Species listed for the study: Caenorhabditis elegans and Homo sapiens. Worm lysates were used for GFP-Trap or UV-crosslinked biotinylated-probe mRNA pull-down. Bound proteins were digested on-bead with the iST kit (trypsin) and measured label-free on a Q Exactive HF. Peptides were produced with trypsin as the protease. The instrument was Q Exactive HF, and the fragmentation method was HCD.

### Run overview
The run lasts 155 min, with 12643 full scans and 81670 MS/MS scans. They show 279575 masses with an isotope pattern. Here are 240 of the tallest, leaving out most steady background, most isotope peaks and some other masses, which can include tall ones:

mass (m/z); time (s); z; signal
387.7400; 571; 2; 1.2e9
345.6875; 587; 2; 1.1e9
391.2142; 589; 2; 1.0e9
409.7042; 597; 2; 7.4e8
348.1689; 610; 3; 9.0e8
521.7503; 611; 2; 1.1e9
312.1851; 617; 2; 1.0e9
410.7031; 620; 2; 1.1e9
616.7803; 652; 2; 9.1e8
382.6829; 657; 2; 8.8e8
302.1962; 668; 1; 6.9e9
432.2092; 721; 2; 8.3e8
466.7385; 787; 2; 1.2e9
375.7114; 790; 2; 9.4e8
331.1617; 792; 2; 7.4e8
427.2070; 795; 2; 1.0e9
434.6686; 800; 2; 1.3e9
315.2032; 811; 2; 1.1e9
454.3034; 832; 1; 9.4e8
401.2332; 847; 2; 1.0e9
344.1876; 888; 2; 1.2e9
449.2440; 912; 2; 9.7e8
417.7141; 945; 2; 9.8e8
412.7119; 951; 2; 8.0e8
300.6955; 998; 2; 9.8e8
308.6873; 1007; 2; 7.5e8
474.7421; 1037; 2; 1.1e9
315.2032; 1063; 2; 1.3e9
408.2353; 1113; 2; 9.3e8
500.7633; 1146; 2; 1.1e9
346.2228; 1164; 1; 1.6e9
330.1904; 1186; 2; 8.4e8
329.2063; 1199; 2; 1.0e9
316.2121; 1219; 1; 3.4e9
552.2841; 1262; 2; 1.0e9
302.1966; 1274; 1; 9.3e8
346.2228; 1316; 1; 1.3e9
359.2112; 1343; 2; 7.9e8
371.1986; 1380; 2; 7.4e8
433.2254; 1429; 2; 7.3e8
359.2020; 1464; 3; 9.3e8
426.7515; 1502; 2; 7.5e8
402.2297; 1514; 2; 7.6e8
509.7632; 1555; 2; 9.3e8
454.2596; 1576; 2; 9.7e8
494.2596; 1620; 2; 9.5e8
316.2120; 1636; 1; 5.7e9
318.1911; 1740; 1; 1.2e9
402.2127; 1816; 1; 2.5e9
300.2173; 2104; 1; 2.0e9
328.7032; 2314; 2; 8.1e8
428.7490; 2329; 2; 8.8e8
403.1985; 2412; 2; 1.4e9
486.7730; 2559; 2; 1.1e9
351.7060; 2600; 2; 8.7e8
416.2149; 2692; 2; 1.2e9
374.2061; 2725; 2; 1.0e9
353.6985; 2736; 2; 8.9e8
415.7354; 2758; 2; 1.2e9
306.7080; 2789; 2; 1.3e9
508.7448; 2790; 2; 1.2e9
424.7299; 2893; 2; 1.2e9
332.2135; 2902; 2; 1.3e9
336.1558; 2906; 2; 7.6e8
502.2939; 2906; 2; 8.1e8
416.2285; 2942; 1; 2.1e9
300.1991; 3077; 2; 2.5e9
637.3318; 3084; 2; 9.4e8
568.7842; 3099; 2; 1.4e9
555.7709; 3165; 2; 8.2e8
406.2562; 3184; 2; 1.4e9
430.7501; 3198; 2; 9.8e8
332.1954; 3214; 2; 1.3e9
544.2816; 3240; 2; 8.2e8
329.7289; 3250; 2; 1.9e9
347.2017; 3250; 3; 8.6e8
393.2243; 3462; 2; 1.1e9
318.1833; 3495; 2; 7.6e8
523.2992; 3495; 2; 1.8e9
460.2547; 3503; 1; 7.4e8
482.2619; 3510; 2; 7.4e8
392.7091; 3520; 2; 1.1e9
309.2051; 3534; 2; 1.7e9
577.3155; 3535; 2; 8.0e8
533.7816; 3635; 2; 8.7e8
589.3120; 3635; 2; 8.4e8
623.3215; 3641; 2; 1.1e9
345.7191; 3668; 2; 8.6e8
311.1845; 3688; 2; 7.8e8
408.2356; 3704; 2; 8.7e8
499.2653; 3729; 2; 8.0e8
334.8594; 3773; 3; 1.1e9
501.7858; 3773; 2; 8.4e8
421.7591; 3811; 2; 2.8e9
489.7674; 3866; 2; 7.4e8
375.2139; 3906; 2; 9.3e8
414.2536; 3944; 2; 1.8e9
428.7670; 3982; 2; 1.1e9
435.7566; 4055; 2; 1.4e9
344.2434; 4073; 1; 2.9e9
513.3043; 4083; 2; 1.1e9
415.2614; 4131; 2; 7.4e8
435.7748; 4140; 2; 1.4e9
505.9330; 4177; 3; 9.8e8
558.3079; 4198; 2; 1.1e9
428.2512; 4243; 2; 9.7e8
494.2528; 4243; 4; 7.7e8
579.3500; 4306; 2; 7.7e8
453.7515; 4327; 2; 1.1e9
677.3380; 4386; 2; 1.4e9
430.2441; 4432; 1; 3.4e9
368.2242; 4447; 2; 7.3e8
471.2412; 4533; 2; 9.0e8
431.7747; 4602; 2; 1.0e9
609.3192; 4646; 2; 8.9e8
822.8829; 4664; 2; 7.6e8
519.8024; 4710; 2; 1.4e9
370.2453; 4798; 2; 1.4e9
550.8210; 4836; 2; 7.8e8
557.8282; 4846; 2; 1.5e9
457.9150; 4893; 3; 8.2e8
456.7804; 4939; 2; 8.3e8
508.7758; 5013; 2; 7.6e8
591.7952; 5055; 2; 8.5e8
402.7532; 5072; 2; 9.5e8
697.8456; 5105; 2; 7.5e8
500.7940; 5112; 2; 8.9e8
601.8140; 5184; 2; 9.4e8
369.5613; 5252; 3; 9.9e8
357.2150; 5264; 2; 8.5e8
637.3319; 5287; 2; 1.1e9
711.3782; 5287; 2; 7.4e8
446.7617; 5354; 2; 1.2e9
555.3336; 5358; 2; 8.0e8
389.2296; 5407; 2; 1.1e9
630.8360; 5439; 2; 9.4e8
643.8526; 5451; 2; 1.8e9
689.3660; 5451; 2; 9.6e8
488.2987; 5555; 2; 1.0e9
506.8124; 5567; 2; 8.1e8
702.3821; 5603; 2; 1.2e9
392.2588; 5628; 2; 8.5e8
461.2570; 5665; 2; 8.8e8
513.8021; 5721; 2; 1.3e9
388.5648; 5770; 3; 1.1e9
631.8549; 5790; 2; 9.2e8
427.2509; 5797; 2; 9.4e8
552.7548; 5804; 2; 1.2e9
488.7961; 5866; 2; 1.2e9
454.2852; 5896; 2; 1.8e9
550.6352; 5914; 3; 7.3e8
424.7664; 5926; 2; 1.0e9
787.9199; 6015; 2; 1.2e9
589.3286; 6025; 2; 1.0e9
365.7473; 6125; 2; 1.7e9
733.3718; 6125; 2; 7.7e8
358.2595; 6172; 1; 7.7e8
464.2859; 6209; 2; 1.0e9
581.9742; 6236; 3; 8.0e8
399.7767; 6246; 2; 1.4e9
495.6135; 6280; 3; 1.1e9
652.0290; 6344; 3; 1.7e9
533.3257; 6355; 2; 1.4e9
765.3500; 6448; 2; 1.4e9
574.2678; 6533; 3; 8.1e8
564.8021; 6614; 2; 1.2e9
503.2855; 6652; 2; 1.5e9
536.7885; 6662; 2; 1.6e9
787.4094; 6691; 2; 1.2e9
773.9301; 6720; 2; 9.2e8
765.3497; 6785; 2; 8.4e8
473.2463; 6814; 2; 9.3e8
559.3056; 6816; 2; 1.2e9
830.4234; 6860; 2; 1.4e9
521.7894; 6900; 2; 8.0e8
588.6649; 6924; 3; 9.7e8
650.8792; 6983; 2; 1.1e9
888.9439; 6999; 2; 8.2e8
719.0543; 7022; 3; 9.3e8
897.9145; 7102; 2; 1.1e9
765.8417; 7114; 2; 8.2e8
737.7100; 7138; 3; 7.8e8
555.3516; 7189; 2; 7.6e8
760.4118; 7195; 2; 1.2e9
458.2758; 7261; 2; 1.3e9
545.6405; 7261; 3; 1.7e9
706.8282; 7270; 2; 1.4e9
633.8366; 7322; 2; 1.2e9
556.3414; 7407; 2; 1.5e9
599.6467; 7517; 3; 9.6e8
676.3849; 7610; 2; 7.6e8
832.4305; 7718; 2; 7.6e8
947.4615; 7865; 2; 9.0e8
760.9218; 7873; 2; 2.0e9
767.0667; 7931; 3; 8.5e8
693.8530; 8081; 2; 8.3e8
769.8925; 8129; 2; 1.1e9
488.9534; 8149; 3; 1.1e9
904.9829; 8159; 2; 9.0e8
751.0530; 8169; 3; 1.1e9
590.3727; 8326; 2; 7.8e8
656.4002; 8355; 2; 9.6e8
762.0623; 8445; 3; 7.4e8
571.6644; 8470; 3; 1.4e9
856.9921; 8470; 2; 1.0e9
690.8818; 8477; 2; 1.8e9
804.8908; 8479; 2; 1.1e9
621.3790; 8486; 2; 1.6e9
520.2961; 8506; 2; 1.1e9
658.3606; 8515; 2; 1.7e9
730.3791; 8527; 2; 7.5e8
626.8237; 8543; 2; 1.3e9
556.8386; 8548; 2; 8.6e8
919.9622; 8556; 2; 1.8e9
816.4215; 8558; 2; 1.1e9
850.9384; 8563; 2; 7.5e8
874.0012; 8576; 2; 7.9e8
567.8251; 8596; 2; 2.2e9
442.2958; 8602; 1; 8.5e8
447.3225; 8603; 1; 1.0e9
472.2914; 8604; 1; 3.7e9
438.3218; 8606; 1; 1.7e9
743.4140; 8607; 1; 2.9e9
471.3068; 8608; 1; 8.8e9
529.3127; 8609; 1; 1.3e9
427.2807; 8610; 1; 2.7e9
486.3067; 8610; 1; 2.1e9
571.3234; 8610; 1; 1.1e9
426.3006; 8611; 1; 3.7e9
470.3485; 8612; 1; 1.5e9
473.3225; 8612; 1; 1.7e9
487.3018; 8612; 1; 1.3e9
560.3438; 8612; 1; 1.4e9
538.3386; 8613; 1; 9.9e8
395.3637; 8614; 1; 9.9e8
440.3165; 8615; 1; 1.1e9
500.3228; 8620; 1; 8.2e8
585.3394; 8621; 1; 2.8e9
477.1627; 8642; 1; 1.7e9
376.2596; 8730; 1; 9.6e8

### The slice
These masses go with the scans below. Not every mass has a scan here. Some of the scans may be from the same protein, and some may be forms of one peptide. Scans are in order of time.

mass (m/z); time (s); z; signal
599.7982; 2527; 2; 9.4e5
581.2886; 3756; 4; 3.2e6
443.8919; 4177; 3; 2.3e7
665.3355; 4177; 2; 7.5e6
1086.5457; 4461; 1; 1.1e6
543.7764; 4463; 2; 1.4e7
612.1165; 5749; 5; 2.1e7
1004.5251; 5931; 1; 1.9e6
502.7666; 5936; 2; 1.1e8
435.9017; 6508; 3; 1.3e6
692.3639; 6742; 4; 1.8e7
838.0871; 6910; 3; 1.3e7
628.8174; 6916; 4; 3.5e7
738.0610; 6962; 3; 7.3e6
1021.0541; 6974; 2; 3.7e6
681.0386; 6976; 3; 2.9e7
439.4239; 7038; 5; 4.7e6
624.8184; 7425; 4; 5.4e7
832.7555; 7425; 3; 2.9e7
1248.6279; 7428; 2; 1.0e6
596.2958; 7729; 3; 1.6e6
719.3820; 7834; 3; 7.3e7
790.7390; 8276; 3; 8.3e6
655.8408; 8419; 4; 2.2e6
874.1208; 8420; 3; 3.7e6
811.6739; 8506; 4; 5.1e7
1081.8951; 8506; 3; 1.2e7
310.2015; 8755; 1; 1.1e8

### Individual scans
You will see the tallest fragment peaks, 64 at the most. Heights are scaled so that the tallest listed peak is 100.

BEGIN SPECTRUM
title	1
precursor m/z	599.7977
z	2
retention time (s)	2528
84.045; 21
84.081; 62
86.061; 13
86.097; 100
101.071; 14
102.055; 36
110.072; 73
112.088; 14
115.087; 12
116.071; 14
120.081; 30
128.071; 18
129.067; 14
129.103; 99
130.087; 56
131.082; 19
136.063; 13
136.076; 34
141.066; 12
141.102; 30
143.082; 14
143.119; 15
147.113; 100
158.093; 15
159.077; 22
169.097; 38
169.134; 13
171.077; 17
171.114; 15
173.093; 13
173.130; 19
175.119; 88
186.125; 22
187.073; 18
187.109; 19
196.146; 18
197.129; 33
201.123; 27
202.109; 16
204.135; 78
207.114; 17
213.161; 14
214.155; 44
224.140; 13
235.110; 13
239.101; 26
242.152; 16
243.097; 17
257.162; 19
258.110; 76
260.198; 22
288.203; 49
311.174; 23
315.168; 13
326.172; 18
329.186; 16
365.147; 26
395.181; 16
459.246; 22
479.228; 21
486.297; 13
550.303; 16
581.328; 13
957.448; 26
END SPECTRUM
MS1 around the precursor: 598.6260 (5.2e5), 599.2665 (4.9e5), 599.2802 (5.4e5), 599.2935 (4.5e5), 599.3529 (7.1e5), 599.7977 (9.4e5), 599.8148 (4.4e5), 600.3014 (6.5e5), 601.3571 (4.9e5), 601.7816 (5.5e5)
Possible peptides: unidentified

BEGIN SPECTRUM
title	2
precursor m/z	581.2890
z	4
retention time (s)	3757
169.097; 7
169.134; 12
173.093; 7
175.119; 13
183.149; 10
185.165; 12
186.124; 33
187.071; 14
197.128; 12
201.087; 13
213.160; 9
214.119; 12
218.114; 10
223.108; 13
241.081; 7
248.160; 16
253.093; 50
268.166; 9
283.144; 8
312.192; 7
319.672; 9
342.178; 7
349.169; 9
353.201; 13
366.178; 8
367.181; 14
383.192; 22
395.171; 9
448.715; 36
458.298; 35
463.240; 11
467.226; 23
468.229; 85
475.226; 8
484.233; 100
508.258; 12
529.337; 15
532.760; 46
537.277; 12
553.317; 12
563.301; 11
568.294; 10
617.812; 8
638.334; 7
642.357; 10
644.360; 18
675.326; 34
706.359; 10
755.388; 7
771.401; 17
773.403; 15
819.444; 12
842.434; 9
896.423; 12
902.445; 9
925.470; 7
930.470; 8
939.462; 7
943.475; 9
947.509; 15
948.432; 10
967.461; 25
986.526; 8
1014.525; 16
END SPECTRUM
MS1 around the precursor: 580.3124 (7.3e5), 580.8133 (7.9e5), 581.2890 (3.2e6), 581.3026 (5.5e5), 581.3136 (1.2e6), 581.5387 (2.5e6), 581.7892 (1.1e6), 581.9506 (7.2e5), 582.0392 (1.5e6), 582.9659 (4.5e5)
Possible peptides: {"RVSSAHEEAPVADAEEDAPLTK": 0.99}
From: Uncharacterized protein T28D9.1 (T28D9.1, Q10020)
Peak identities: 248.160 [y(2)] | 458.298 [y(4)] | 529.337 [y(5)] | 644.360 [y(6)] | 773.403 [y(7)] | 902.445 [y(8)] | 638.334 [b(6)] | 319.672 [b(6)++] | 896.423 [b(8)] | 448.715 [b(8)++] | 967.461 [b(9)] | 484.233 [b(9)++] | 532.760 [b(10)++] | 617.812 [b(12)++] | 675.326 [b(13)++] | 755.388 [y(7)-H2O] | 475.226 [b(9)-H2O++] | 939.462 [a(9)] | 268.166 [APV internal] | 312.192 [PLT internal] | 383.192 [PVAD internal]
Another precursor seems to contribute: NVQLTESEIK/2 at m/z 580.81, with 214.119 [b(2)] | 342.178 [b(3)] | 706.359 [y(6)] | 819.444 [y(7)] | 947.509 [y(8)]

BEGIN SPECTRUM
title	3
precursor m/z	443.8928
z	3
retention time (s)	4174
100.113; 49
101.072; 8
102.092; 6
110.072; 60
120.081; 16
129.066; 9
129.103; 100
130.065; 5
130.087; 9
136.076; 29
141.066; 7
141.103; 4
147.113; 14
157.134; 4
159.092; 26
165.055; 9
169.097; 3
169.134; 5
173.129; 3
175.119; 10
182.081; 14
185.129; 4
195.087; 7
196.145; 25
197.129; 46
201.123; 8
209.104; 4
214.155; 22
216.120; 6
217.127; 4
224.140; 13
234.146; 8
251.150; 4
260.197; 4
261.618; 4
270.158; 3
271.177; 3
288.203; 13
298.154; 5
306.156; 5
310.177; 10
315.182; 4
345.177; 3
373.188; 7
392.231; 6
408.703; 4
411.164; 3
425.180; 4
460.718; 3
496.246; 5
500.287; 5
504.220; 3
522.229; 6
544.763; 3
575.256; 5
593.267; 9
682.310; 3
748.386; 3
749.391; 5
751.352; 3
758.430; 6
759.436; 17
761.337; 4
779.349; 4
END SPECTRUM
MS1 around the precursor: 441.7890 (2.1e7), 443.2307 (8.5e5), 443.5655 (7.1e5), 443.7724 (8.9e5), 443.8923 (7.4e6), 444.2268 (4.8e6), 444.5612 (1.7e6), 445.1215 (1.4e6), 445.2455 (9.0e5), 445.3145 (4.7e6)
Possible peptides: {"QLPAHTDAWKY": 0.99}
From: Complex I-B12 (CELE_Y38E10A.24, Q9NAI7)
Peak identities: 182.081 [y(1)] | 310.177 [y(2)] | 460.718 [y(7)++] | 544.763 [y(9)++] | 224.140 [b(2)-H2O] | 392.231 [b(4)-H2O] | 373.188 [b(7)-H2O++] | 408.703 [b(8)-H2O++] | 101.072 [a(1)] | 214.155 [a(2)] | 306.156 [PAH internal] | 425.180 [AHTD internal] | 522.229 [PAHTD internal] | 593.267 [PAHTDA internal] | 110.072 [immonium H] | 136.076 [immonium Y] | 159.092 [immonium W]

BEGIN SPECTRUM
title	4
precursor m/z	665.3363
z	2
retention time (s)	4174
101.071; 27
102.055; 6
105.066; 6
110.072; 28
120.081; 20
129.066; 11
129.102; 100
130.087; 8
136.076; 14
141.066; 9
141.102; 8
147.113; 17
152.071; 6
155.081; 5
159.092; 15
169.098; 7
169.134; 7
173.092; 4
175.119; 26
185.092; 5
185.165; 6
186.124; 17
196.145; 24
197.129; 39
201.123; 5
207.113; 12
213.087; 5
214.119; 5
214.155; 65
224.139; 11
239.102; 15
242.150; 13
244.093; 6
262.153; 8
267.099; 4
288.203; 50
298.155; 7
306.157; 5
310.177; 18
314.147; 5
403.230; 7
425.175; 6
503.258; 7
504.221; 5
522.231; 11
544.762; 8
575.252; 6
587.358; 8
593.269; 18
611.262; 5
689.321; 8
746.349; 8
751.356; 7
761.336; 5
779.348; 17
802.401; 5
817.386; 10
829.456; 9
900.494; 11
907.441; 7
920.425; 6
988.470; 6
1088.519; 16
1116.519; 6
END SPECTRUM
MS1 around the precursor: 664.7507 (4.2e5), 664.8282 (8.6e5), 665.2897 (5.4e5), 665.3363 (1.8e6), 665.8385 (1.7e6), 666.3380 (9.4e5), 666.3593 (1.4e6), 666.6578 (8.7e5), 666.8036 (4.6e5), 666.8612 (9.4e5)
Possible peptides: {"QLPAHTDAWKY": 0.90}
From: Complex I-B12 (CELE_Y38E10A.24, Q9NAI7)
Peak identities: 310.177 [y(2)] | 920.425 [y(7)] | 1088.519 [y(9)] | 544.762 [y(9)++] | 242.150 [b(2)] | 224.139 [b(2)-H2O] | 746.349 [b(7)-NH3] | 817.386 [b(8)-NH3] | 101.071 [a(1)] | 214.155 [a(2)] | 306.157 [PAH internal] | 425.175 [AHTD internal] | 522.231 [PAHTD internal] | 593.269 [PAHTDA internal] | 110.072 [immonium H] | 136.076 [immonium Y] | 159.092 [immonium W]

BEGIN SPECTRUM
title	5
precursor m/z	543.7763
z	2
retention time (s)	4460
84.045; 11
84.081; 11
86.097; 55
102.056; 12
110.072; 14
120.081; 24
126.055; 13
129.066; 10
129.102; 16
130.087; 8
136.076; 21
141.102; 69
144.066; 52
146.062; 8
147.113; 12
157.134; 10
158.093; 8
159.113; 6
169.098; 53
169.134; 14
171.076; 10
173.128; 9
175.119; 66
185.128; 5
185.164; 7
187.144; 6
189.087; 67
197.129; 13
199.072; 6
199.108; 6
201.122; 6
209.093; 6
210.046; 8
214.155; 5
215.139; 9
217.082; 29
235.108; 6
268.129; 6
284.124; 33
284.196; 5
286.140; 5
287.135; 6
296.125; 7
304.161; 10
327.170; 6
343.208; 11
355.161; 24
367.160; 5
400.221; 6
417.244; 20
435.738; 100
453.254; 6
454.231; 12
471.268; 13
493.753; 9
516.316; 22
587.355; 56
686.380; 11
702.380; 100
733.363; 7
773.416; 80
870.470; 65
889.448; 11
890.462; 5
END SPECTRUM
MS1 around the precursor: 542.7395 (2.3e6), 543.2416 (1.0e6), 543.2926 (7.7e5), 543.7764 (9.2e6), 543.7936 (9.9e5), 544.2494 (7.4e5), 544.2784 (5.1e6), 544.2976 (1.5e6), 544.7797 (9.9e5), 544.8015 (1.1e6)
Possible peptides: {"DTPADAVLER": 0.99}
From: Large ribosomal subunit protein uL24m (mrpl-24, P91353)
Peak identities: 175.119 [y(1)] | 304.161 [y(2)] | 417.244 [y(3)] | 516.316 [y(4)] | 587.355 [y(5)] | 702.380 [y(6)] | 773.416 [y(7)] | 870.470 [y(8)] | 435.738 [y(8)++] | 217.082 [b(2)] | 158.093 [y(1)-NH3] | 287.135 [y(2)-NH3] | 400.221 [y(3)-NH3] | 199.072 [b(2)-H2O] | 296.125 [b(3)-H2O] | 367.160 [b(4)-H2O] | 189.087 [a(2)] | 286.140 [a(3)] | 141.102 [PA-CO internal] | 169.098 [PA internal] | 199.108 [TP internal] | 284.124 [PAD internal] | 284.196 [AVL internal] | 355.161 [PADA internal] | 454.231 [PADAV internal] | 84.045 [immonium E-H2O] | 86.097 [immonium L/I] | 102.056 [immonium E]

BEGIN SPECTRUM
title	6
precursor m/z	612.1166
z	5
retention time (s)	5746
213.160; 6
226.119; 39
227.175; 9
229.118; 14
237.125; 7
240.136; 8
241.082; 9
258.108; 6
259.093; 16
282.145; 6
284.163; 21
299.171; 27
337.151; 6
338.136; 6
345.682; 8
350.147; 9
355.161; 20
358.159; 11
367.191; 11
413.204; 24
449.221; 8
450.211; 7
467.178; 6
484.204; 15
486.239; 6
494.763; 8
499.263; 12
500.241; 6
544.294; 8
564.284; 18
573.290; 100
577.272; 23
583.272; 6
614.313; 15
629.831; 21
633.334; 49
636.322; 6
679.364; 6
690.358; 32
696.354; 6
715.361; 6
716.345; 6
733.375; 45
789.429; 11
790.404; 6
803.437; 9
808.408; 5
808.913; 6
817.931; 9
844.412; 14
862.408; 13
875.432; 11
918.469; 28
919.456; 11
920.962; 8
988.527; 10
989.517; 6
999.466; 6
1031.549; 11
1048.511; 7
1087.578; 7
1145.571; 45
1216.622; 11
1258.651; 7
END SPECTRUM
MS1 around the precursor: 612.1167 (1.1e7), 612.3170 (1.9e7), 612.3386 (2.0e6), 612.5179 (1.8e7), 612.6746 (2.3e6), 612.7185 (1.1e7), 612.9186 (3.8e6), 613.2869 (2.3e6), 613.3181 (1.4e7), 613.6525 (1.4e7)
Possible peptides: {"NALPDHVQIVEPQEEVLPK(+58.01)EPHSQHK": 0.75, "something else": 0.25}
From: Small ribosomal subunit protein uS3 (rps-3, P48152), if the peptide is right
Peak identities: 499.263 [y(4)] | 636.322 [y(5)] | 733.375 [y(6)] | 367.191 [y(6)++] | 862.408 [y(7)] | 1048.511 [y(8)] | 1145.571 [y(9)] | 573.290 [y(9)++] | 1258.651 [y(10)] | 629.831 [y(10)++] | 679.364 [y(11)++] | 808.408 [y(13)++] | 920.962 [y(15)++] | 614.313 [y(15)+++] | 690.358 [y(17)+++] | 299.171 [b(3)] | 875.432 [b(8)] | 988.527 [b(9)] | 494.763 [b(9)++] | 1087.578 [b(10)] | 544.294 [b(10)++] | 1216.622 [b(11)] | 715.361 [y(6)-H2O] | 716.345 [y(6)-NH3] | 844.412 [y(7)-H2O] | 564.284 [y(9)-H2O++] | 282.145 [b(3)-NH3] | 213.160 [IV internal] | 226.119 [PQ internal] | 229.118 [VE internal] | 241.082 [EE-H2O internal] | 258.108 [QE internal] | 259.093 [EE internal] | 284.163 [PK(+58.01) internal] | 337.151 [EPQ-H2O internal] | 350.147 [PDH internal] | 355.161 [EPQ internal] | 358.159 [EEV internal] | 413.204 [PK(+58.01)E internal] | 450.211 [PHSQ internal] | 484.204 [EPQE internal] | 577.272 [PDHVQ internal] | 583.272 [PQEEV internal] | 696.354 [PQEEVL internal] | 808.913 [y(13)++ iso1]

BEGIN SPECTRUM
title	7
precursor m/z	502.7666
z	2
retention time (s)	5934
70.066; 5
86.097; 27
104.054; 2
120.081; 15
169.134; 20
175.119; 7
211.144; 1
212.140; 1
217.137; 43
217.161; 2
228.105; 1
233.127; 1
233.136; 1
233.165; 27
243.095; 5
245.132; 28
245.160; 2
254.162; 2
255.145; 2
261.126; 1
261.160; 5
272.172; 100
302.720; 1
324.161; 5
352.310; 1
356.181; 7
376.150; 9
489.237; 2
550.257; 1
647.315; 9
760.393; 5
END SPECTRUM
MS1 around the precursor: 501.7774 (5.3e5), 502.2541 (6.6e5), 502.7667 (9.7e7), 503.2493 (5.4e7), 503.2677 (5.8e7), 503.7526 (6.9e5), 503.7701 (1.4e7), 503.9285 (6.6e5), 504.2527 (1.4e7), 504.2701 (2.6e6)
Possible peptides: {"IMLPYDPR": 0.99}
From: Small ribosomal subunit protein uS3 (rps-3, P48152)
Peak identities: 175.119 [y(1)] | 272.172 [y(2)] | 550.257 [y(4)] | 647.315 [y(5)] | 324.161 [y(5)++] | 760.393 [y(6)] | 245.132 [b(2)] | 254.162 [y(2)-H2O] | 255.145 [y(2)-NH3] | 217.137 [a(2)] | 211.144 [LP internal] | 233.127 [PY-CO internal] | 261.126 [PY internal] | 376.150 [PYD internal] | 489.237 [LPYD internal] | 70.066 [immonium P] | 86.097 [immonium L/I] | 104.054 [immonium M]

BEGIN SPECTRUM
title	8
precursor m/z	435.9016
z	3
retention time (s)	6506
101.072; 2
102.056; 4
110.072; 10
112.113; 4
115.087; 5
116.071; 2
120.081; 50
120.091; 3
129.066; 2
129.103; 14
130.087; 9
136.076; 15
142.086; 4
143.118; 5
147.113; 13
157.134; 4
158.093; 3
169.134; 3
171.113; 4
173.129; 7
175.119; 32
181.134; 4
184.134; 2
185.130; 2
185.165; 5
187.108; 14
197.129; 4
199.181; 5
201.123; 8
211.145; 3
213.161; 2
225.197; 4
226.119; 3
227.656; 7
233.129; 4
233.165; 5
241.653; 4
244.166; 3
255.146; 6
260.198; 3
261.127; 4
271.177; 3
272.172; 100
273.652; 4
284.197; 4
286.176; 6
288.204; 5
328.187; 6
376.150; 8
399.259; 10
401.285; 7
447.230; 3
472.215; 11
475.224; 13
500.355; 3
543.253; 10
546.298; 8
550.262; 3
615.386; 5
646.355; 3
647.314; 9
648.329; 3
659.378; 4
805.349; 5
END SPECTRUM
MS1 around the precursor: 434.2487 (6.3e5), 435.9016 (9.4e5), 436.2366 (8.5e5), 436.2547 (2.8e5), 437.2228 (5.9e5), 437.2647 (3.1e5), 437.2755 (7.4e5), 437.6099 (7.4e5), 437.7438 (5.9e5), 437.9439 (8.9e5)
Compared with scan 7, this peptide measures about 301.16 Da heavier. The peaks in common include scan 7's y(1), y(2), y(4) and y(5). Moved by the same mass: that scan's b(2) to 546.298 (b(4) here).
Possible peptides: {"VK(+58.01)IM(+15.99)LPYDPR": 0.75, "something else": 0.25}
From: Small ribosomal subunit protein uS3 (rps-3, P48152), if the peptide is right
Peak identities: 175.119 [y(1)] | 272.172 [y(2)] | 550.262 [y(4)] | 647.314 [y(5)] | 286.176 [b(2)] | 399.259 [b(3)] | 546.298 [b(4)] | 273.652 [b(4)++] | 659.378 [b(5)] | 158.093 [y(1)-NH3] | 255.146 [y(2)-NH3] | 376.150 [PYD internal] | 447.230 [K(+58.01)IM(+15.99) internal] | 136.076 [immonium Y]

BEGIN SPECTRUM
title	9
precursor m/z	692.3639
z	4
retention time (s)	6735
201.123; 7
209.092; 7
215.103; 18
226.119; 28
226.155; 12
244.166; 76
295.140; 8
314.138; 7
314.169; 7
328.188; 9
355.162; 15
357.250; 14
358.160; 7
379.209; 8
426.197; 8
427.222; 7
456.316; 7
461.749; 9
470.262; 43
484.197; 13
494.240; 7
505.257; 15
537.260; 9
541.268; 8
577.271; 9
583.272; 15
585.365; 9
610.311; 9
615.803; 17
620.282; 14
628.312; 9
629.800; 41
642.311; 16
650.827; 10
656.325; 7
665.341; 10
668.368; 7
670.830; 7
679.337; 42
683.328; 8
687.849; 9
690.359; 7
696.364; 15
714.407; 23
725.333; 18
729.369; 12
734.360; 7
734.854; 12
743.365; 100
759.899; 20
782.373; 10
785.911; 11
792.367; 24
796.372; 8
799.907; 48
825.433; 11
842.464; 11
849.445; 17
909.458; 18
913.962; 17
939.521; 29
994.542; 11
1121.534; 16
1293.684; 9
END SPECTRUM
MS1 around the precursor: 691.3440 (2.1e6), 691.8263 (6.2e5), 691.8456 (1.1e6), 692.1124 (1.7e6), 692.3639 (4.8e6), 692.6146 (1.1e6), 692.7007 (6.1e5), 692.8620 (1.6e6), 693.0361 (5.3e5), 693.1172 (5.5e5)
Possible peptides: {"GQN(+0.98)GPRNALPDHVQIVEPQEEVLPK isolated at M+1": 0.50, "GQNGPRN(+0.98)ALPDHVQIVEPQEEVLPK isolated at M+1": 0.35, "something else": 0.15}
From: Small ribosomal subunit protein uS3 (rps-3, P48152)
Peak identities (best match): 244.166 [y(2)] | 357.250 [y(3)] | 456.316 [y(4)] | 585.365 [y(5)] | 714.407 [y(6)] | 842.464 [y(7)] | 939.521 [y(8)] | 470.262 [y(8)++] | 725.333 [b(7)] | 796.372 [b(8)] | 909.458 [b(9)] | 1121.534 [b(11)] | 629.800 [b(12)++] | 679.337 [b(13)++] | 743.365 [b(14)++] | 799.907 [b(15)++] | 849.445 [b(16)++] | 913.962 [b(17)++] | 226.155 [y(2)-H2O] | 825.433 [y(7)-NH3] | 461.749 [y(8)-NH3++] | 670.830 [b(13)-NH3++] | 734.360 [b(14)-H2O++] | 734.854 [b(14)-NH3++] | 687.849 [p-NH3++++] | 226.119 [PQ internal] | 355.162 [EPQ internal] | 358.160 [EEV internal] | 577.271 [PDHVQ internal] | 583.272 [PQEEV internal] | 690.359 [PDHVQI internal]

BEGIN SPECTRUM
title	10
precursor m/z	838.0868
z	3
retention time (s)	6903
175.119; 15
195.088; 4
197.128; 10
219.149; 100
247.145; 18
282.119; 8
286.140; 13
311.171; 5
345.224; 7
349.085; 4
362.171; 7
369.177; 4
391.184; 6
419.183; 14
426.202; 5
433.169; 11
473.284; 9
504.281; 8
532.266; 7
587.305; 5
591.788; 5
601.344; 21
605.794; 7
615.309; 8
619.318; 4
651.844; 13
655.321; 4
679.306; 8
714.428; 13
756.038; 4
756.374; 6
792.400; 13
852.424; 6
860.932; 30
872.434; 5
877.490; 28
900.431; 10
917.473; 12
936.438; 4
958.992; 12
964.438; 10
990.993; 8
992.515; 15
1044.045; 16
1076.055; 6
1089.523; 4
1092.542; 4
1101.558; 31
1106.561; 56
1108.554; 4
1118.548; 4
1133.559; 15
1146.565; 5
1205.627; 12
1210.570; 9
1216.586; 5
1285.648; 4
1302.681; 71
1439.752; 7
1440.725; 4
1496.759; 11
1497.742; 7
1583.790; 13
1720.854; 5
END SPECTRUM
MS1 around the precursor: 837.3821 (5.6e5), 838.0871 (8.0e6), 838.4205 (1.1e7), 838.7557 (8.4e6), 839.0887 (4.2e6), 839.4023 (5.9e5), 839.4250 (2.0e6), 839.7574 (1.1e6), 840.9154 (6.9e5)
Possible peptides: {"FVDGLM(+15.99)IHSGHPVNDYIQQAVR": 0.99}
From: Small ribosomal subunit protein uS3 (rps-3, P48152)
Peak identities: 175.119 [y(1)] | 345.224 [y(3)] | 473.284 [y(4)] | 601.344 [y(5)] | 714.428 [y(6)] | 877.490 [y(7)] | 992.515 [y(8)] | 1106.561 [y(9)] | 1205.627 [y(10)] | 1302.681 [y(11)] | 651.844 [y(11)++] | 1439.752 [y(12)] | 1496.759 [y(13)] | 1583.790 [y(14)] | 1720.854 [y(15)] | 860.932 [y(15)++] | 917.473 [y(16)++] | 990.993 [y(17)++] | 1076.055 [y(19)++] | 1133.559 [y(20)++] | 756.038 [y(20)+++] | 247.145 [b(2)] | 362.171 [b(3)] | 679.306 [b(6)] | 792.400 [b(7)] | 1210.570 [b(11)] | 605.794 [b(11)++] | 1089.523 [y(9)-NH3] | 1285.648 [y(11)-NH3] | 852.424 [y(15)-NH3++] | 958.992 [y(17)-CH4SO++] | 1044.045 [y(19)-CH4SO++] | 1101.558 [y(20)-CH4SO++] | 1146.565 [b(11)-CH4SO] | 219.149 [a(2)] | 195.088 [GH internal] | 197.128 [PV internal] | 282.119 [HSG internal] | 286.140 [DGL internal] | 311.171 [PVN internal] | 419.183 [HSGH internal] | 426.202 [PVND internal] | 756.374 [y(20)+++ iso1]

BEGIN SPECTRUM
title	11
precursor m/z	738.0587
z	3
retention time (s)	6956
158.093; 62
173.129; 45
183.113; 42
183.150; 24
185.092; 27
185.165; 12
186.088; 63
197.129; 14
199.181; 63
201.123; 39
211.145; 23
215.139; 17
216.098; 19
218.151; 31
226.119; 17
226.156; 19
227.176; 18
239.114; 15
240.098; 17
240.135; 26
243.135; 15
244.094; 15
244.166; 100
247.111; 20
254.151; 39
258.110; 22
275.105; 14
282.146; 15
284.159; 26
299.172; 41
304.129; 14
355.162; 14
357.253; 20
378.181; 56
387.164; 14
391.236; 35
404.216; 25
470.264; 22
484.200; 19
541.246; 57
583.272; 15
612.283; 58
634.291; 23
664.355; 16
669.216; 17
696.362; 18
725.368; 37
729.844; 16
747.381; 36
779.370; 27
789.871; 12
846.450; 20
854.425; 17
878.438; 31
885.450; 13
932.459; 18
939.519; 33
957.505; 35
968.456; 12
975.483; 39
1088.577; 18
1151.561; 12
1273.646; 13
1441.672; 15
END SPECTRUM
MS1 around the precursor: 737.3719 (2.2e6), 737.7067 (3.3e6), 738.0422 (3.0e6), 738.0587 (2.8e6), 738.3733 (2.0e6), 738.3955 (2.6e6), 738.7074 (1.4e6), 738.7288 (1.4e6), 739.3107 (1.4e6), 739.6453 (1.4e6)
Possible peptides: {"NALPDH(+57.02)VQIVEPQEEVLPK": 0.30, "NALPDHVQIVE(+57.02)PQEEVLPK": 0.05, "something else": 0.65}
Too few site-determining ions to place the modification firmly.
From: Small ribosomal subunit protein uS3 (rps-3, P48152), if the peptide is right
Peak identities (best match): 244.166 [y(2)] | 357.253 [y(3)] | 939.519 [y(8)] | 470.264 [y(8)++] | 957.505 [y(16)++] | 186.088 [b(2)] | 299.172 [b(3)] | 932.459 [b(8)] | 1273.646 [b(11)] | 226.156 [y(2)-H2O] | 282.146 [b(3)-NH3] | 158.093 [a(2)] | 355.162 [EPQ internal] | 583.272 [PQEEV internal] | 634.291 [PDH(+57.02)VQ internal] | 696.362 [PQEEVL internal] | 747.381 [PDH(+57.02)VQI internal]

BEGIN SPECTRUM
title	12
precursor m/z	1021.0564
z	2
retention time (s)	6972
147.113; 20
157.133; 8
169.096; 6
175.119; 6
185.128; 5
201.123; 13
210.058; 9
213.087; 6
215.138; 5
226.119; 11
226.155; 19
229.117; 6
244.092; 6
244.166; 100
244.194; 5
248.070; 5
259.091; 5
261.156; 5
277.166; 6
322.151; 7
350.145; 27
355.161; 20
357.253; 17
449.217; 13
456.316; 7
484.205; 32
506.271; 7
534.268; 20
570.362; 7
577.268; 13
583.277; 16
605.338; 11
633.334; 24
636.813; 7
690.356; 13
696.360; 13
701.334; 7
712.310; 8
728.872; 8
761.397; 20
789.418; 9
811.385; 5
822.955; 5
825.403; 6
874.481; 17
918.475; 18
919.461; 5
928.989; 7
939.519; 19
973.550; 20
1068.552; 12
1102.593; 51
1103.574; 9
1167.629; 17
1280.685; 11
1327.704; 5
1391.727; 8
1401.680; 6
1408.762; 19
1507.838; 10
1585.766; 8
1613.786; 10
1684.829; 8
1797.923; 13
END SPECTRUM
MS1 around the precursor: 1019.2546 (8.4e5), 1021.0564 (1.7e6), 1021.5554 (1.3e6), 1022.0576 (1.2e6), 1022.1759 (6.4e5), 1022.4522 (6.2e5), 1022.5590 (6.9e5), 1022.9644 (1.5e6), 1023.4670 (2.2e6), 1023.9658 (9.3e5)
Possible peptides: {"ALPDHVQIVEPQEEVLPK": 0.99}
From: Small ribosomal subunit protein uS3 (rps-3, P48152)
Peak identities: 147.113 [y(1)] | 244.166 [y(2)] | 357.253 [y(3)] | 456.316 [y(4)] | 939.519 [y(8)] | 1068.552 [y(9)] | 1167.629 [y(10)] | 1280.685 [y(11)] | 1408.762 [y(12)] | 1507.838 [y(13)] | 822.955 [y(14)++] | 928.989 [y(16)++] | 185.128 [b(2)] | 534.268 [b(5)] | 633.334 [b(6)] | 761.397 [b(7)] | 874.481 [b(8)] | 973.550 [b(9)] | 1102.593 [b(10)] | 1327.704 [b(12)] | 728.872 [b(13)++] | 1585.766 [b(14)] | 1684.829 [b(15)] | 1797.923 [b(16)] | 226.155 [y(2)-H2O] | 1391.727 [y(12)-NH3] | 157.133 [a(2)] | 506.271 [a(5)] | 605.338 [a(6)] | 201.123 [VE-CO internal] | 213.087 [PD internal] | 226.119 [PQ internal] | 229.117 [VE internal] | 259.091 [EE internal] | 350.145 [PDH internal] | 355.161 [EPQ internal] | 449.217 [PDHV internal] | 484.205 [EPQE internal] | 583.277 [PQEEV internal] | 690.356 [PDHVQI internal] | 696.360 [PQEEVL internal]

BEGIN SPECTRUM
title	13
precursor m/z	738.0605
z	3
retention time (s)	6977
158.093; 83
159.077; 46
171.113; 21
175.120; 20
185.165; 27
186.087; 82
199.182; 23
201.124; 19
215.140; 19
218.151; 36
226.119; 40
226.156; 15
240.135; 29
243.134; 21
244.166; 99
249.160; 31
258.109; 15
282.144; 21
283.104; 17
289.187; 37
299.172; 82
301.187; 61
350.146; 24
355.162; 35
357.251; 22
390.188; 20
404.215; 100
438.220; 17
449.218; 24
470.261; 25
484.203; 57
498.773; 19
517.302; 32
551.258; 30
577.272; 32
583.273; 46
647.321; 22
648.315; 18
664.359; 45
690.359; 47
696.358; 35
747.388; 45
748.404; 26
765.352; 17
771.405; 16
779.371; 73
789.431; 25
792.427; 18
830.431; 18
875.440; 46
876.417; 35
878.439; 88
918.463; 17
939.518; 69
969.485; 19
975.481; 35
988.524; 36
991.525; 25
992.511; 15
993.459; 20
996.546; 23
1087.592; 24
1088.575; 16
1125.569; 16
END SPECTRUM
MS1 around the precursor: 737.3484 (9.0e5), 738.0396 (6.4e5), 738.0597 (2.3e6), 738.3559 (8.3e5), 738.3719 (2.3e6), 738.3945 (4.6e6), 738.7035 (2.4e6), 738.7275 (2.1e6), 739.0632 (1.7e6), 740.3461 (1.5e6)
Compared with scan 12, this peptide measures about 171.06 Da heavier. Shared peaks include scan 12's y(2), y(3) and y(8).
Possible peptides: {"NALPDHVQIVE(+57.02)PQEEVLPK": 0.60, "NALPDHVQIVEPQE(+57.02)EVLPK": 0.05, "NALPDHVQIVEPQEE(+57.02)VLPK": 0.05, "something else": 0.30}
Too few site-determining ions to place the modification firmly.
From: Small ribosomal subunit protein uS3 (rps-3, P48152), if the peptide is right
Peak identities (best match): 244.166 [y(2)] | 357.251 [y(3)] | 939.518 [y(8)] | 470.261 [y(8)++] | 186.087 [b(2)] | 299.172 [b(3)] | 648.315 [b(6)] | 875.440 [b(8)] | 438.220 [b(8)++] | 988.524 [b(9)] | 1087.592 [b(10)] | 226.156 [y(2)-H2O] | 282.144 [b(3)-NH3] | 158.093 [a(2)] | 350.146 [PDH internal] | 355.162 [PQE internal] | 449.218 [PDHV internal] | 484.203 [PQEE internal] | 577.272 [PDHVQ internal] | 583.273 [PQEEV internal] | 690.359 [PDHVQI internal] | 696.358 [PQEEVL internal]

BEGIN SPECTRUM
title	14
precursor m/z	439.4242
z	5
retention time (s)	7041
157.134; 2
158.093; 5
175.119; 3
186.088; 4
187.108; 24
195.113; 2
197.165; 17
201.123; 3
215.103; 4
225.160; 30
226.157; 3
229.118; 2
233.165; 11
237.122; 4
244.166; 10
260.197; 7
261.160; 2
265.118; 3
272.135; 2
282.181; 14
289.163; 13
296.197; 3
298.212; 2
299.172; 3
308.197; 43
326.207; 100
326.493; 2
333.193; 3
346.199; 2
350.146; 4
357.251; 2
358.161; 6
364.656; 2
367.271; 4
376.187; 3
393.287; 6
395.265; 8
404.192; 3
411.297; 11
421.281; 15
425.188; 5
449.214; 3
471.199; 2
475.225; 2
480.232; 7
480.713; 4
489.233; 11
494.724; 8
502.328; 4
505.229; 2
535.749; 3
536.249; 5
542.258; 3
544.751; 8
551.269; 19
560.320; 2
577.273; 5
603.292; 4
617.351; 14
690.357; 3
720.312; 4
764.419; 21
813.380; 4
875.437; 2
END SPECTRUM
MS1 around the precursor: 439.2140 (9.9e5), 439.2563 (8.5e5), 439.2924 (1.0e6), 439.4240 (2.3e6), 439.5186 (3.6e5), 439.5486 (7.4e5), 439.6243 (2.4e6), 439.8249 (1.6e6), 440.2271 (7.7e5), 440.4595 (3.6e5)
Possible peptides: {"NALPDHVQIVEPQEEVLPK with a calcium ion in place of two protons (+37.947 Da); the site is not settled": 0.40, "something else": 0.60}
From: Small ribosomal subunit protein uS3 (rps-3, P48152), if the peptide is right
Peak identities: 244.166 [y(2)] | 357.251 [y(3)] | 489.233 [y(8)++] | 603.292 [y(10)++] | 186.088 [b(2)] | 299.172 [b(3)] | 875.437 [b(8)] | 226.157 [y(2)-H2O] | 480.232 [y(8)-H2O++] | 544.751 [y(9)-H2O++] | 158.093 [a(2)]

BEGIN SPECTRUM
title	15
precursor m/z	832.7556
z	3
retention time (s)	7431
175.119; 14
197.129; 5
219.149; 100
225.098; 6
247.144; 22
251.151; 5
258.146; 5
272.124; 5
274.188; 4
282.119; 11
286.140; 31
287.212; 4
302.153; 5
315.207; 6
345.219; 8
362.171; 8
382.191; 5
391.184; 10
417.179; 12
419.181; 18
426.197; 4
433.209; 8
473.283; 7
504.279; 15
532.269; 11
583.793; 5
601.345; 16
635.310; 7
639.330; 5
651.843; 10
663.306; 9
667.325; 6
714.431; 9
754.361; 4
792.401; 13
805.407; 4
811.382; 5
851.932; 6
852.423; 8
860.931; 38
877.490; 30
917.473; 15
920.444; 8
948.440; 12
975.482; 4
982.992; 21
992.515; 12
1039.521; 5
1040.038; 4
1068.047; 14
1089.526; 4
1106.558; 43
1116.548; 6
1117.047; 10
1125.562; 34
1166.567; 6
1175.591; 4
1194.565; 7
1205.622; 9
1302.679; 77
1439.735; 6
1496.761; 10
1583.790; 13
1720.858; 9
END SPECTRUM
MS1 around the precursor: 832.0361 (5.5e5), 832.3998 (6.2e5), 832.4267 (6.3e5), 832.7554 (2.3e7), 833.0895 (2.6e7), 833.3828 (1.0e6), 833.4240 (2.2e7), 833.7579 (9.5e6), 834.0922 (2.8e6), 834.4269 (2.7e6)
Compared with scan 10, this peptide measures about 15.99 Da lighter. Recurring here: scan 10's y(11), y(11)++, y(12), y(13), y(14), y(15), y(15)++ and y(16)++. Shifted by that mass, divided by the ion's charge: scan 10's b(11) to 1194.565, y(17)++ to 982.992, y(19)++ to 1068.047, y(20)++ to 1125.562.
Possible peptides: {"FVDGLMIHSGHPVNDYIQQAVR": 0.99}
From: Small ribosomal subunit protein uS3 (rps-3, P48152)
Peak identities: 175.119 [y(1)] | 274.188 [y(2)] | 473.283 [y(4)] | 601.345 [y(5)] | 714.431 [y(6)] | 877.490 [y(7)] | 992.515 [y(8)] | 1106.558 [y(9)] | 1205.622 [y(10)] | 1302.679 [y(11)] | 651.843 [y(11)++] | 1439.735 [y(12)] | 1496.761 [y(13)] | 1583.790 [y(14)] | 792.401 [y(14)++] | 1720.858 [y(15)] | 860.931 [y(15)++] | 917.473 [y(16)++] | 982.992 [y(17)++] | 1068.047 [y(19)++] | 1125.562 [y(20)++] | 247.144 [b(2)] | 362.171 [b(3)] | 1194.565 [b(11)] | 975.482 [y(8)-NH3] | 1089.526 [y(9)-NH3] | 851.932 [y(15)-H2O++] | 852.423 [y(15)-NH3++] | 1116.548 [y(20)-H2O++] | 1117.047 [y(20)-NH3++] | 1166.567 [y(21)-NH3++] | 219.149 [a(2)] | 197.129 [PV internal] | 225.098 [HS internal] | 251.151 [IH internal] | 272.124 [VDG internal] | 282.119 [HSG internal] | 286.140 [DGL internal] | 302.153 [GLM internal] | 382.191 [MIH internal] | 417.179 [DGLM internal] | 419.181 [HSGH internal] | 426.197 [PVND internal]

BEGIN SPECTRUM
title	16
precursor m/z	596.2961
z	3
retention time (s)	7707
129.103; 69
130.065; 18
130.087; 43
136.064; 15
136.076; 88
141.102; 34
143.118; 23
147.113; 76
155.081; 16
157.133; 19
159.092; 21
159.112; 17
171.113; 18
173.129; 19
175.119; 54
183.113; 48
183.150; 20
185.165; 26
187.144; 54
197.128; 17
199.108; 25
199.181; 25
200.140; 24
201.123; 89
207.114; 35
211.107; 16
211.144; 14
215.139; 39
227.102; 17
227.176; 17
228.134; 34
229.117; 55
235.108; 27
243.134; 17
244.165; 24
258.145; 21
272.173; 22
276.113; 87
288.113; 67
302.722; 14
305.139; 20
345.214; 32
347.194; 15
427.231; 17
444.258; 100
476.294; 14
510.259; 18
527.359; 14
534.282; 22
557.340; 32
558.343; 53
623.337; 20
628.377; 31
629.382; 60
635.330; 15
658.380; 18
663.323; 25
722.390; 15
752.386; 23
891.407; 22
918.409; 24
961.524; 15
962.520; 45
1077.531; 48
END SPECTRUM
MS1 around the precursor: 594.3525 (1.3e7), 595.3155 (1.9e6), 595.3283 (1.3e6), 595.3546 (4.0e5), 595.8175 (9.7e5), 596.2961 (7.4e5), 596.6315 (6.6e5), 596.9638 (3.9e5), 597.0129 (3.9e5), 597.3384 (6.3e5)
Possible peptides: {"(+26.02)-RFGFEEGSVELYAEK": 0.70, "something else": 0.30}
From: Small ribosomal subunit protein uS3 (rps-3, P48152), if the peptide is right
Peak identities: 147.113 [y(1)] | 347.194 [y(3)] | 510.259 [y(4)] | 623.337 [y(5)] | 752.386 [y(6)] | 534.282 [b(4)] | 663.323 [b(5)] | 129.103 [y(1)-H2O] | 130.087 [y(1)-NH3] | 258.145 [y(2)-H2O] | 918.409 [b(8)-H2O] | 635.330 [a(5)] | 136.076 [immonium Y]

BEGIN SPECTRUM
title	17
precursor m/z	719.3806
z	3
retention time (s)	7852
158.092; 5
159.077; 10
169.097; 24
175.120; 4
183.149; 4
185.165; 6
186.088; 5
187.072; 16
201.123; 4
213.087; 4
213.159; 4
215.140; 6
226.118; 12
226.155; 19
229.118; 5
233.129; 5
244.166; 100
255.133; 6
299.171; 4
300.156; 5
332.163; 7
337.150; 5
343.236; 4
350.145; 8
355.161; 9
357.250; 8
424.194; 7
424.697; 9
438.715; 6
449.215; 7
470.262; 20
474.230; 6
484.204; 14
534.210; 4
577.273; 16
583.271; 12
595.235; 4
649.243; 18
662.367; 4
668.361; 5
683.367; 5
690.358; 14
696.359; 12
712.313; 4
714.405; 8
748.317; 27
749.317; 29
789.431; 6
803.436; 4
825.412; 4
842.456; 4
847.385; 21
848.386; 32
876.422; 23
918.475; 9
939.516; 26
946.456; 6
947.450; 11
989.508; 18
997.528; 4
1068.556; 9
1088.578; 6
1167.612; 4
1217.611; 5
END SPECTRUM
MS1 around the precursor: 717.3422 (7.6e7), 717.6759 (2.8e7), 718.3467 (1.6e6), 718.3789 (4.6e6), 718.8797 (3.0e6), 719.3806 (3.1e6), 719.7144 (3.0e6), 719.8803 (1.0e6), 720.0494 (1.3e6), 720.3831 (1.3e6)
Compared with scan 12, this peptide measures about 115.02 Da heavier. The peaks in common include scan 12's y(2), y(3), y(8) and y(9). Shifted by that mass: that scan's b(2) to 300.156 (b(3) here), b(7) to 876.422 (b(8) here), b(8) to 989.508 (b(9) here), b(9) to 1088.578 (b(10) here), b(10) to 1217.611 (b(11) here).
Possible peptides: {"N(+0.98)ALPDHVQIVEPQEEVLPK": 0.95}
From: Small ribosomal subunit protein uS3 (rps-3, P48152)
Peak identities: 244.166 [y(2)] | 357.250 [y(3)] | 714.405 [y(6)] | 842.456 [y(7)] | 939.516 [y(8)] | 470.262 [y(8)++] | 1068.556 [y(9)] | 187.072 [b(2)] | 300.156 [b(3)] | 876.422 [b(8)] | 438.715 [b(8)++] | 989.508 [b(9)] | 1088.578 [b(10)] | 1217.611 [b(11)] | 226.155 [y(2)-H2O] | 159.077 [a(2)] | 337.150 [EPQ-H2O internal] | 350.145 [PDH internal] | 355.161 [EPQ internal] | 449.215 [PDHV internal] | 484.204 [EPQE internal] | 577.273 [PDHVQ internal] | 583.271 [PQEEV internal] | 690.358 [PDHVQI internal] | 696.359 [PQEEVL internal]

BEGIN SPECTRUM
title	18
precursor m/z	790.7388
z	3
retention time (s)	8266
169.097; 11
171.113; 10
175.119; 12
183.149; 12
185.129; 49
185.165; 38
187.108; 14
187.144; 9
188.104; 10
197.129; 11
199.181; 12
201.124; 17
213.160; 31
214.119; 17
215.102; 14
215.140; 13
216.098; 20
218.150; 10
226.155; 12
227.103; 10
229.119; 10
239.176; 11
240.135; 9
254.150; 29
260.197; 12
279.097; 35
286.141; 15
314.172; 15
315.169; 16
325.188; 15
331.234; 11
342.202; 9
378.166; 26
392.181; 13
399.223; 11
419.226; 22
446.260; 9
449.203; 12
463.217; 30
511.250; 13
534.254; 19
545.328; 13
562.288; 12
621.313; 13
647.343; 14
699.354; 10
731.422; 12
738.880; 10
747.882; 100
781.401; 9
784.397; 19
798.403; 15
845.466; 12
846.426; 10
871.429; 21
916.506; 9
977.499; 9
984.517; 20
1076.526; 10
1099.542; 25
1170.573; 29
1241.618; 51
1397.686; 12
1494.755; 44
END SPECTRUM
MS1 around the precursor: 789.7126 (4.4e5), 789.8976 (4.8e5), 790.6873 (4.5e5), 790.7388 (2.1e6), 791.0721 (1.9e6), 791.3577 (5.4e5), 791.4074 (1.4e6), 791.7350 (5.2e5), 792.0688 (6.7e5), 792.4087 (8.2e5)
Possible peptides: {"ALYDVVNTPGVAADLSHIDSNAK": 0.99}
From: Malate dehydrogenase, mitochondrial (mdh-2, O02640)
Peak identities: 218.150 [y(2)] | 419.226 [y(4)] | 534.254 [y(5)] | 647.343 [y(6)] | 784.397 [y(7)] | 871.429 [y(8)] | 984.517 [y(9)] | 1099.542 [y(10)] | 1170.573 [y(11)] | 1241.618 [y(12)] | 621.313 [y(12)++] | 1397.686 [y(14)] | 699.354 [y(14)++] | 1494.755 [y(15)] | 747.882 [y(15)++] | 798.403 [y(16)++] | 185.129 [b(2)] | 463.217 [b(4)] | 562.288 [b(5)] | 201.124 [y(2)-NH3] | 315.169 [y(3)-NH3] | 738.880 [y(15)-H2O++] | 846.426 [y(17)-H2O++] | 171.113 [VA internal] | 187.108 [DV-CO internal] | 188.104 [NT-CO internal] | 214.119 [VN internal] | 215.102 [DV internal] | 216.098 [NT internal] | 229.119 [DL internal] | 254.150 [PGV internal] | 279.097 [YD internal] | 314.172 [DVV internal] | 325.188 [PGVA internal] | 378.166 [YDV internal] | 392.181 [LYD internal] | 511.250 [PGVAAD internal]

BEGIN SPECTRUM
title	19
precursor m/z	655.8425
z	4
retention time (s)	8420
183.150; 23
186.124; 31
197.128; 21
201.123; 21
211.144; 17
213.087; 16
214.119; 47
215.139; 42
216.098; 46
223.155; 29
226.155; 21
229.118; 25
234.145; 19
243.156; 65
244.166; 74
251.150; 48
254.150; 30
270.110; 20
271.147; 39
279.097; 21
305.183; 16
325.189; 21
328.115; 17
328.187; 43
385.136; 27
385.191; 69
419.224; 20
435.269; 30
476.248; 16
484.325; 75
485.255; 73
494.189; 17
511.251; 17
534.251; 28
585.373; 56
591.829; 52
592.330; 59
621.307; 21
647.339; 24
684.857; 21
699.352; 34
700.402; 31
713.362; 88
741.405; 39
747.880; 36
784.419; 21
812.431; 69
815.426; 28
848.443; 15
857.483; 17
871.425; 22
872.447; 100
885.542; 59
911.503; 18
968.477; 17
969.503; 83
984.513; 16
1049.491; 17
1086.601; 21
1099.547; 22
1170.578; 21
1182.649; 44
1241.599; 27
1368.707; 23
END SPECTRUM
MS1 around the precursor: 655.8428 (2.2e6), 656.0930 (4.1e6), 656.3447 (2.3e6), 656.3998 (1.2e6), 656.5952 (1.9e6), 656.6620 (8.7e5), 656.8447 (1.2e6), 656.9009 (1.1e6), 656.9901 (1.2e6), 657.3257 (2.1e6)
Relative to scan 18, the neutral mass is about 250.15 Da heavier. Recurring here: that scan's y(8), y(9), y(10), y(11), y(12), y(12)++, y(14)++ and y(15)++. Shifted by that mass: scan 18's b(2) to 435.269 (b(4) here), b(4) to 713.362 (b(6) here), b(5) to 812.431 (b(7) here).
Possible peptides: {"HLALYDVVNTPGVAADLSHIDSNAK": 0.99}
From: Malate dehydrogenase, mitochondrial (mdh-2, O02640)
Peak identities: 419.224 [y(4)] | 534.251 [y(5)] | 647.339 [y(6)] | 871.425 [y(8)] | 984.513 [y(9)] | 1099.547 [y(10)] | 1170.578 [y(11)] | 1241.599 [y(12)] | 621.307 [y(12)++] | 699.352 [y(14)++] | 747.880 [y(15)++] | 251.150 [b(2)] | 435.269 [b(4)] | 713.362 [b(6)] | 812.431 [b(7)] | 911.503 [b(8)] | 201.123 [y(2)-NH3] | 223.155 [a(2)] | 254.150 [PGV internal] | 325.189 [PGVA internal] | 511.251 [PGVAAD internal]

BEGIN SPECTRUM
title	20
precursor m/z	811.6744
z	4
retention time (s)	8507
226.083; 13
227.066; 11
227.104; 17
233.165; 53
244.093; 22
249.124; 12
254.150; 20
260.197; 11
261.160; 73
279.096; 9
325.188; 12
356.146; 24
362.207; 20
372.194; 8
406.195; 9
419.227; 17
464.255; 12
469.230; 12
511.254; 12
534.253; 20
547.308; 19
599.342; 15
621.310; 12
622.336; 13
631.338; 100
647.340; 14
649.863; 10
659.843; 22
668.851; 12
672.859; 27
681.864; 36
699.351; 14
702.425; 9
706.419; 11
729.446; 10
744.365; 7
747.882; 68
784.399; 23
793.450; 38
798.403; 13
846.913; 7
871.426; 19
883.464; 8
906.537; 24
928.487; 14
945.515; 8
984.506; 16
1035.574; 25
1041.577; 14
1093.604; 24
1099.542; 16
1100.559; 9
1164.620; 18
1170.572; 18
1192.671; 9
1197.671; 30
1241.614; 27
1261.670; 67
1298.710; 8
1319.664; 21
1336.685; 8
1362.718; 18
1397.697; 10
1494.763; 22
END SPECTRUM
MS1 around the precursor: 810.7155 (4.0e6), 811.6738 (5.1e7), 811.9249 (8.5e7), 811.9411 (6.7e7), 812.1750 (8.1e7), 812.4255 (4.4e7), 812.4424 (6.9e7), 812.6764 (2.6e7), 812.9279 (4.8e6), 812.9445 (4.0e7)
Relative to scan 19, this peptide measures about 623.33 Da heavier. The peaks in common include that scan's y(8), y(9), y(10), y(11), y(12), y(12)++, y(14)++ and y(15)++. Moved by the same mass: that scan's b(6) to 1336.685 (b(12) here).
Possible peptides: {"QDPLVAHLALYDVVNTPGVAADLSHIDSNAK": 0.99}
From: Malate dehydrogenase, mitochondrial (mdh-2, O02640)
Peak identities: 419.227 [y(4)] | 534.253 [y(5)] | 647.340 [y(6)] | 784.399 [y(7)] | 871.426 [y(8)] | 984.506 [y(9)] | 1099.542 [y(10)] | 1170.572 [y(11)] | 1241.614 [y(12)] | 621.310 [y(12)++] | 1397.697 [y(14)] | 699.351 [y(14)++] | 1494.763 [y(15)] | 747.882 [y(15)++] | 798.403 [y(16)++] | 244.093 [b(2)] | 945.515 [b(9)] | 1336.685 [b(12)] | 668.851 [b(12)++] | 846.913 [y(17)-NH3++] | 226.083 [b(2)-H2O] | 227.066 [b(2)-NH3] | 744.365 [b(7)-NH3] | 372.194 [b(7)-H2O++] | 928.487 [b(9)-NH3] | 464.255 [b(9)-H2O++] | 1041.577 [b(10)-NH3] | 1319.664 [b(12)-NH3] | 659.843 [b(12)-H2O++] | 254.150 [PGV internal] | 325.188 [PGVA internal] | 511.254 [PGVAAD internal]
Another precursor seems to contribute: IFTPEEISSM(+15.99)VLLK/2 at m/z 811.94, with 260.197 [y(2)] | 261.160 [b(2)] | 362.207 [b(3)] | 706.419 [y(6)] | 793.450 [y(7)] | 906.537 [y(8)] | 1035.574 [y(9)] | 1164.620 [y(10)] | 1261.670 [y(11)] | 1362.718 [y(12)]

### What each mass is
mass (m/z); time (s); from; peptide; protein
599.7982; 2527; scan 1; unlabelled; -
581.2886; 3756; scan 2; RVSSAHEEAPVADAEEDAPLTK; T28D9.1
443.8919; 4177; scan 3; QLPAHTDAWKY; Complex I-B12 (Q9NAI7)
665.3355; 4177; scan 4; QLPAHTDAWKY; Complex I-B12 (Q9NAI7)
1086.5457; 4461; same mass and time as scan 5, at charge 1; DTPADAVLER; mrpl-24
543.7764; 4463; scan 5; DTPADAVLER; mrpl-24
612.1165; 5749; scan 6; NALPDHVQIVEPQEEVLPK(+58.01)EPHSQHK (uncertain); rps-3, if the peptide is right
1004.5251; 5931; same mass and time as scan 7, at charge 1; IMLPYDPR; rps-3
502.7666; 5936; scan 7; IMLPYDPR; rps-3
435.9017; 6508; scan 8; VK(+58.01)IM(+15.99)LPYDPR (uncertain); rps-3, if the peptide is right
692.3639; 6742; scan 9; GQN(+0.98)GPRNALPDHVQIVEPQEEVLPK isolated at M+1 (uncertain); rps-3
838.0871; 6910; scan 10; FVDGLM(+15.99)IHSGHPVNDYIQQAVR; rps-3
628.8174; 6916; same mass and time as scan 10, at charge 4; FVDGLM(+15.99)IHSGHPVNDYIQQAVR; rps-3
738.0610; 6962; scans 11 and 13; NALPDHVQIVE(+57.02)PQEEVLPK (uncertain); rps-3, if the peptide is right
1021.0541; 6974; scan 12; ALPDHVQIVEPQEEVLPK; rps-3
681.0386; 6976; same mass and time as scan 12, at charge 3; ALPDHVQIVEPQEEVLPK; rps-3
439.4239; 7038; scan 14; NALPDHVQIVEPQEEVLPK, carrying a calcium ion in place of two protons (+37.947 Da) at an undetermined site (only a guess); rps-3, if the peptide is right
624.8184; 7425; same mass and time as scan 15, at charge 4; FVDGLMIHSGHPVNDYIQQAVR; rps-3
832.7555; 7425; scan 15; FVDGLMIHSGHPVNDYIQQAVR; rps-3
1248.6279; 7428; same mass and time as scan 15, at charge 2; FVDGLMIHSGHPVNDYIQQAVR; rps-3
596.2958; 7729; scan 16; (+26.02)-RFGFEEGSVELYAEK (uncertain); rps-3, if the peptide is right
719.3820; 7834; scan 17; N(+0.98)ALPDHVQIVEPQEEVLPK; rps-3
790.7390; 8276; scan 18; ALYDVVNTPGVAADLSHIDSNAK; mdh-2
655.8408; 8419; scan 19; HLALYDVVNTPGVAADLSHIDSNAK; mdh-2
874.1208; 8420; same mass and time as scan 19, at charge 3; HLALYDVVNTPGVAADLSHIDSNAK; mdh-2
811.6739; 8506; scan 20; QDPLVAHLALYDVVNTPGVAADLSHIDSNAK; mdh-2
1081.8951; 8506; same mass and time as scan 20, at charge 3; QDPLVAHLALYDVVNTPGVAADLSHIDSNAK; mdh-2
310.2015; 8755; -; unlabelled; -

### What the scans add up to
- Scans 7, 9, 10, 12, 15 and 17: 5 peptides of Small ribosomal subunit protein uS3 (rps-3, P48152). These scans cover residues 154-175 and 190-222 of its 247 residues. Scans 6, 8, 11, 13, 14 and 16 may belong here too.
- Scans 18, 19 and 20: 3 peptides of Malate dehydrogenase, mitochondrial (mdh-2, O02640). These scans cover residues 50-80 of its 341 residues.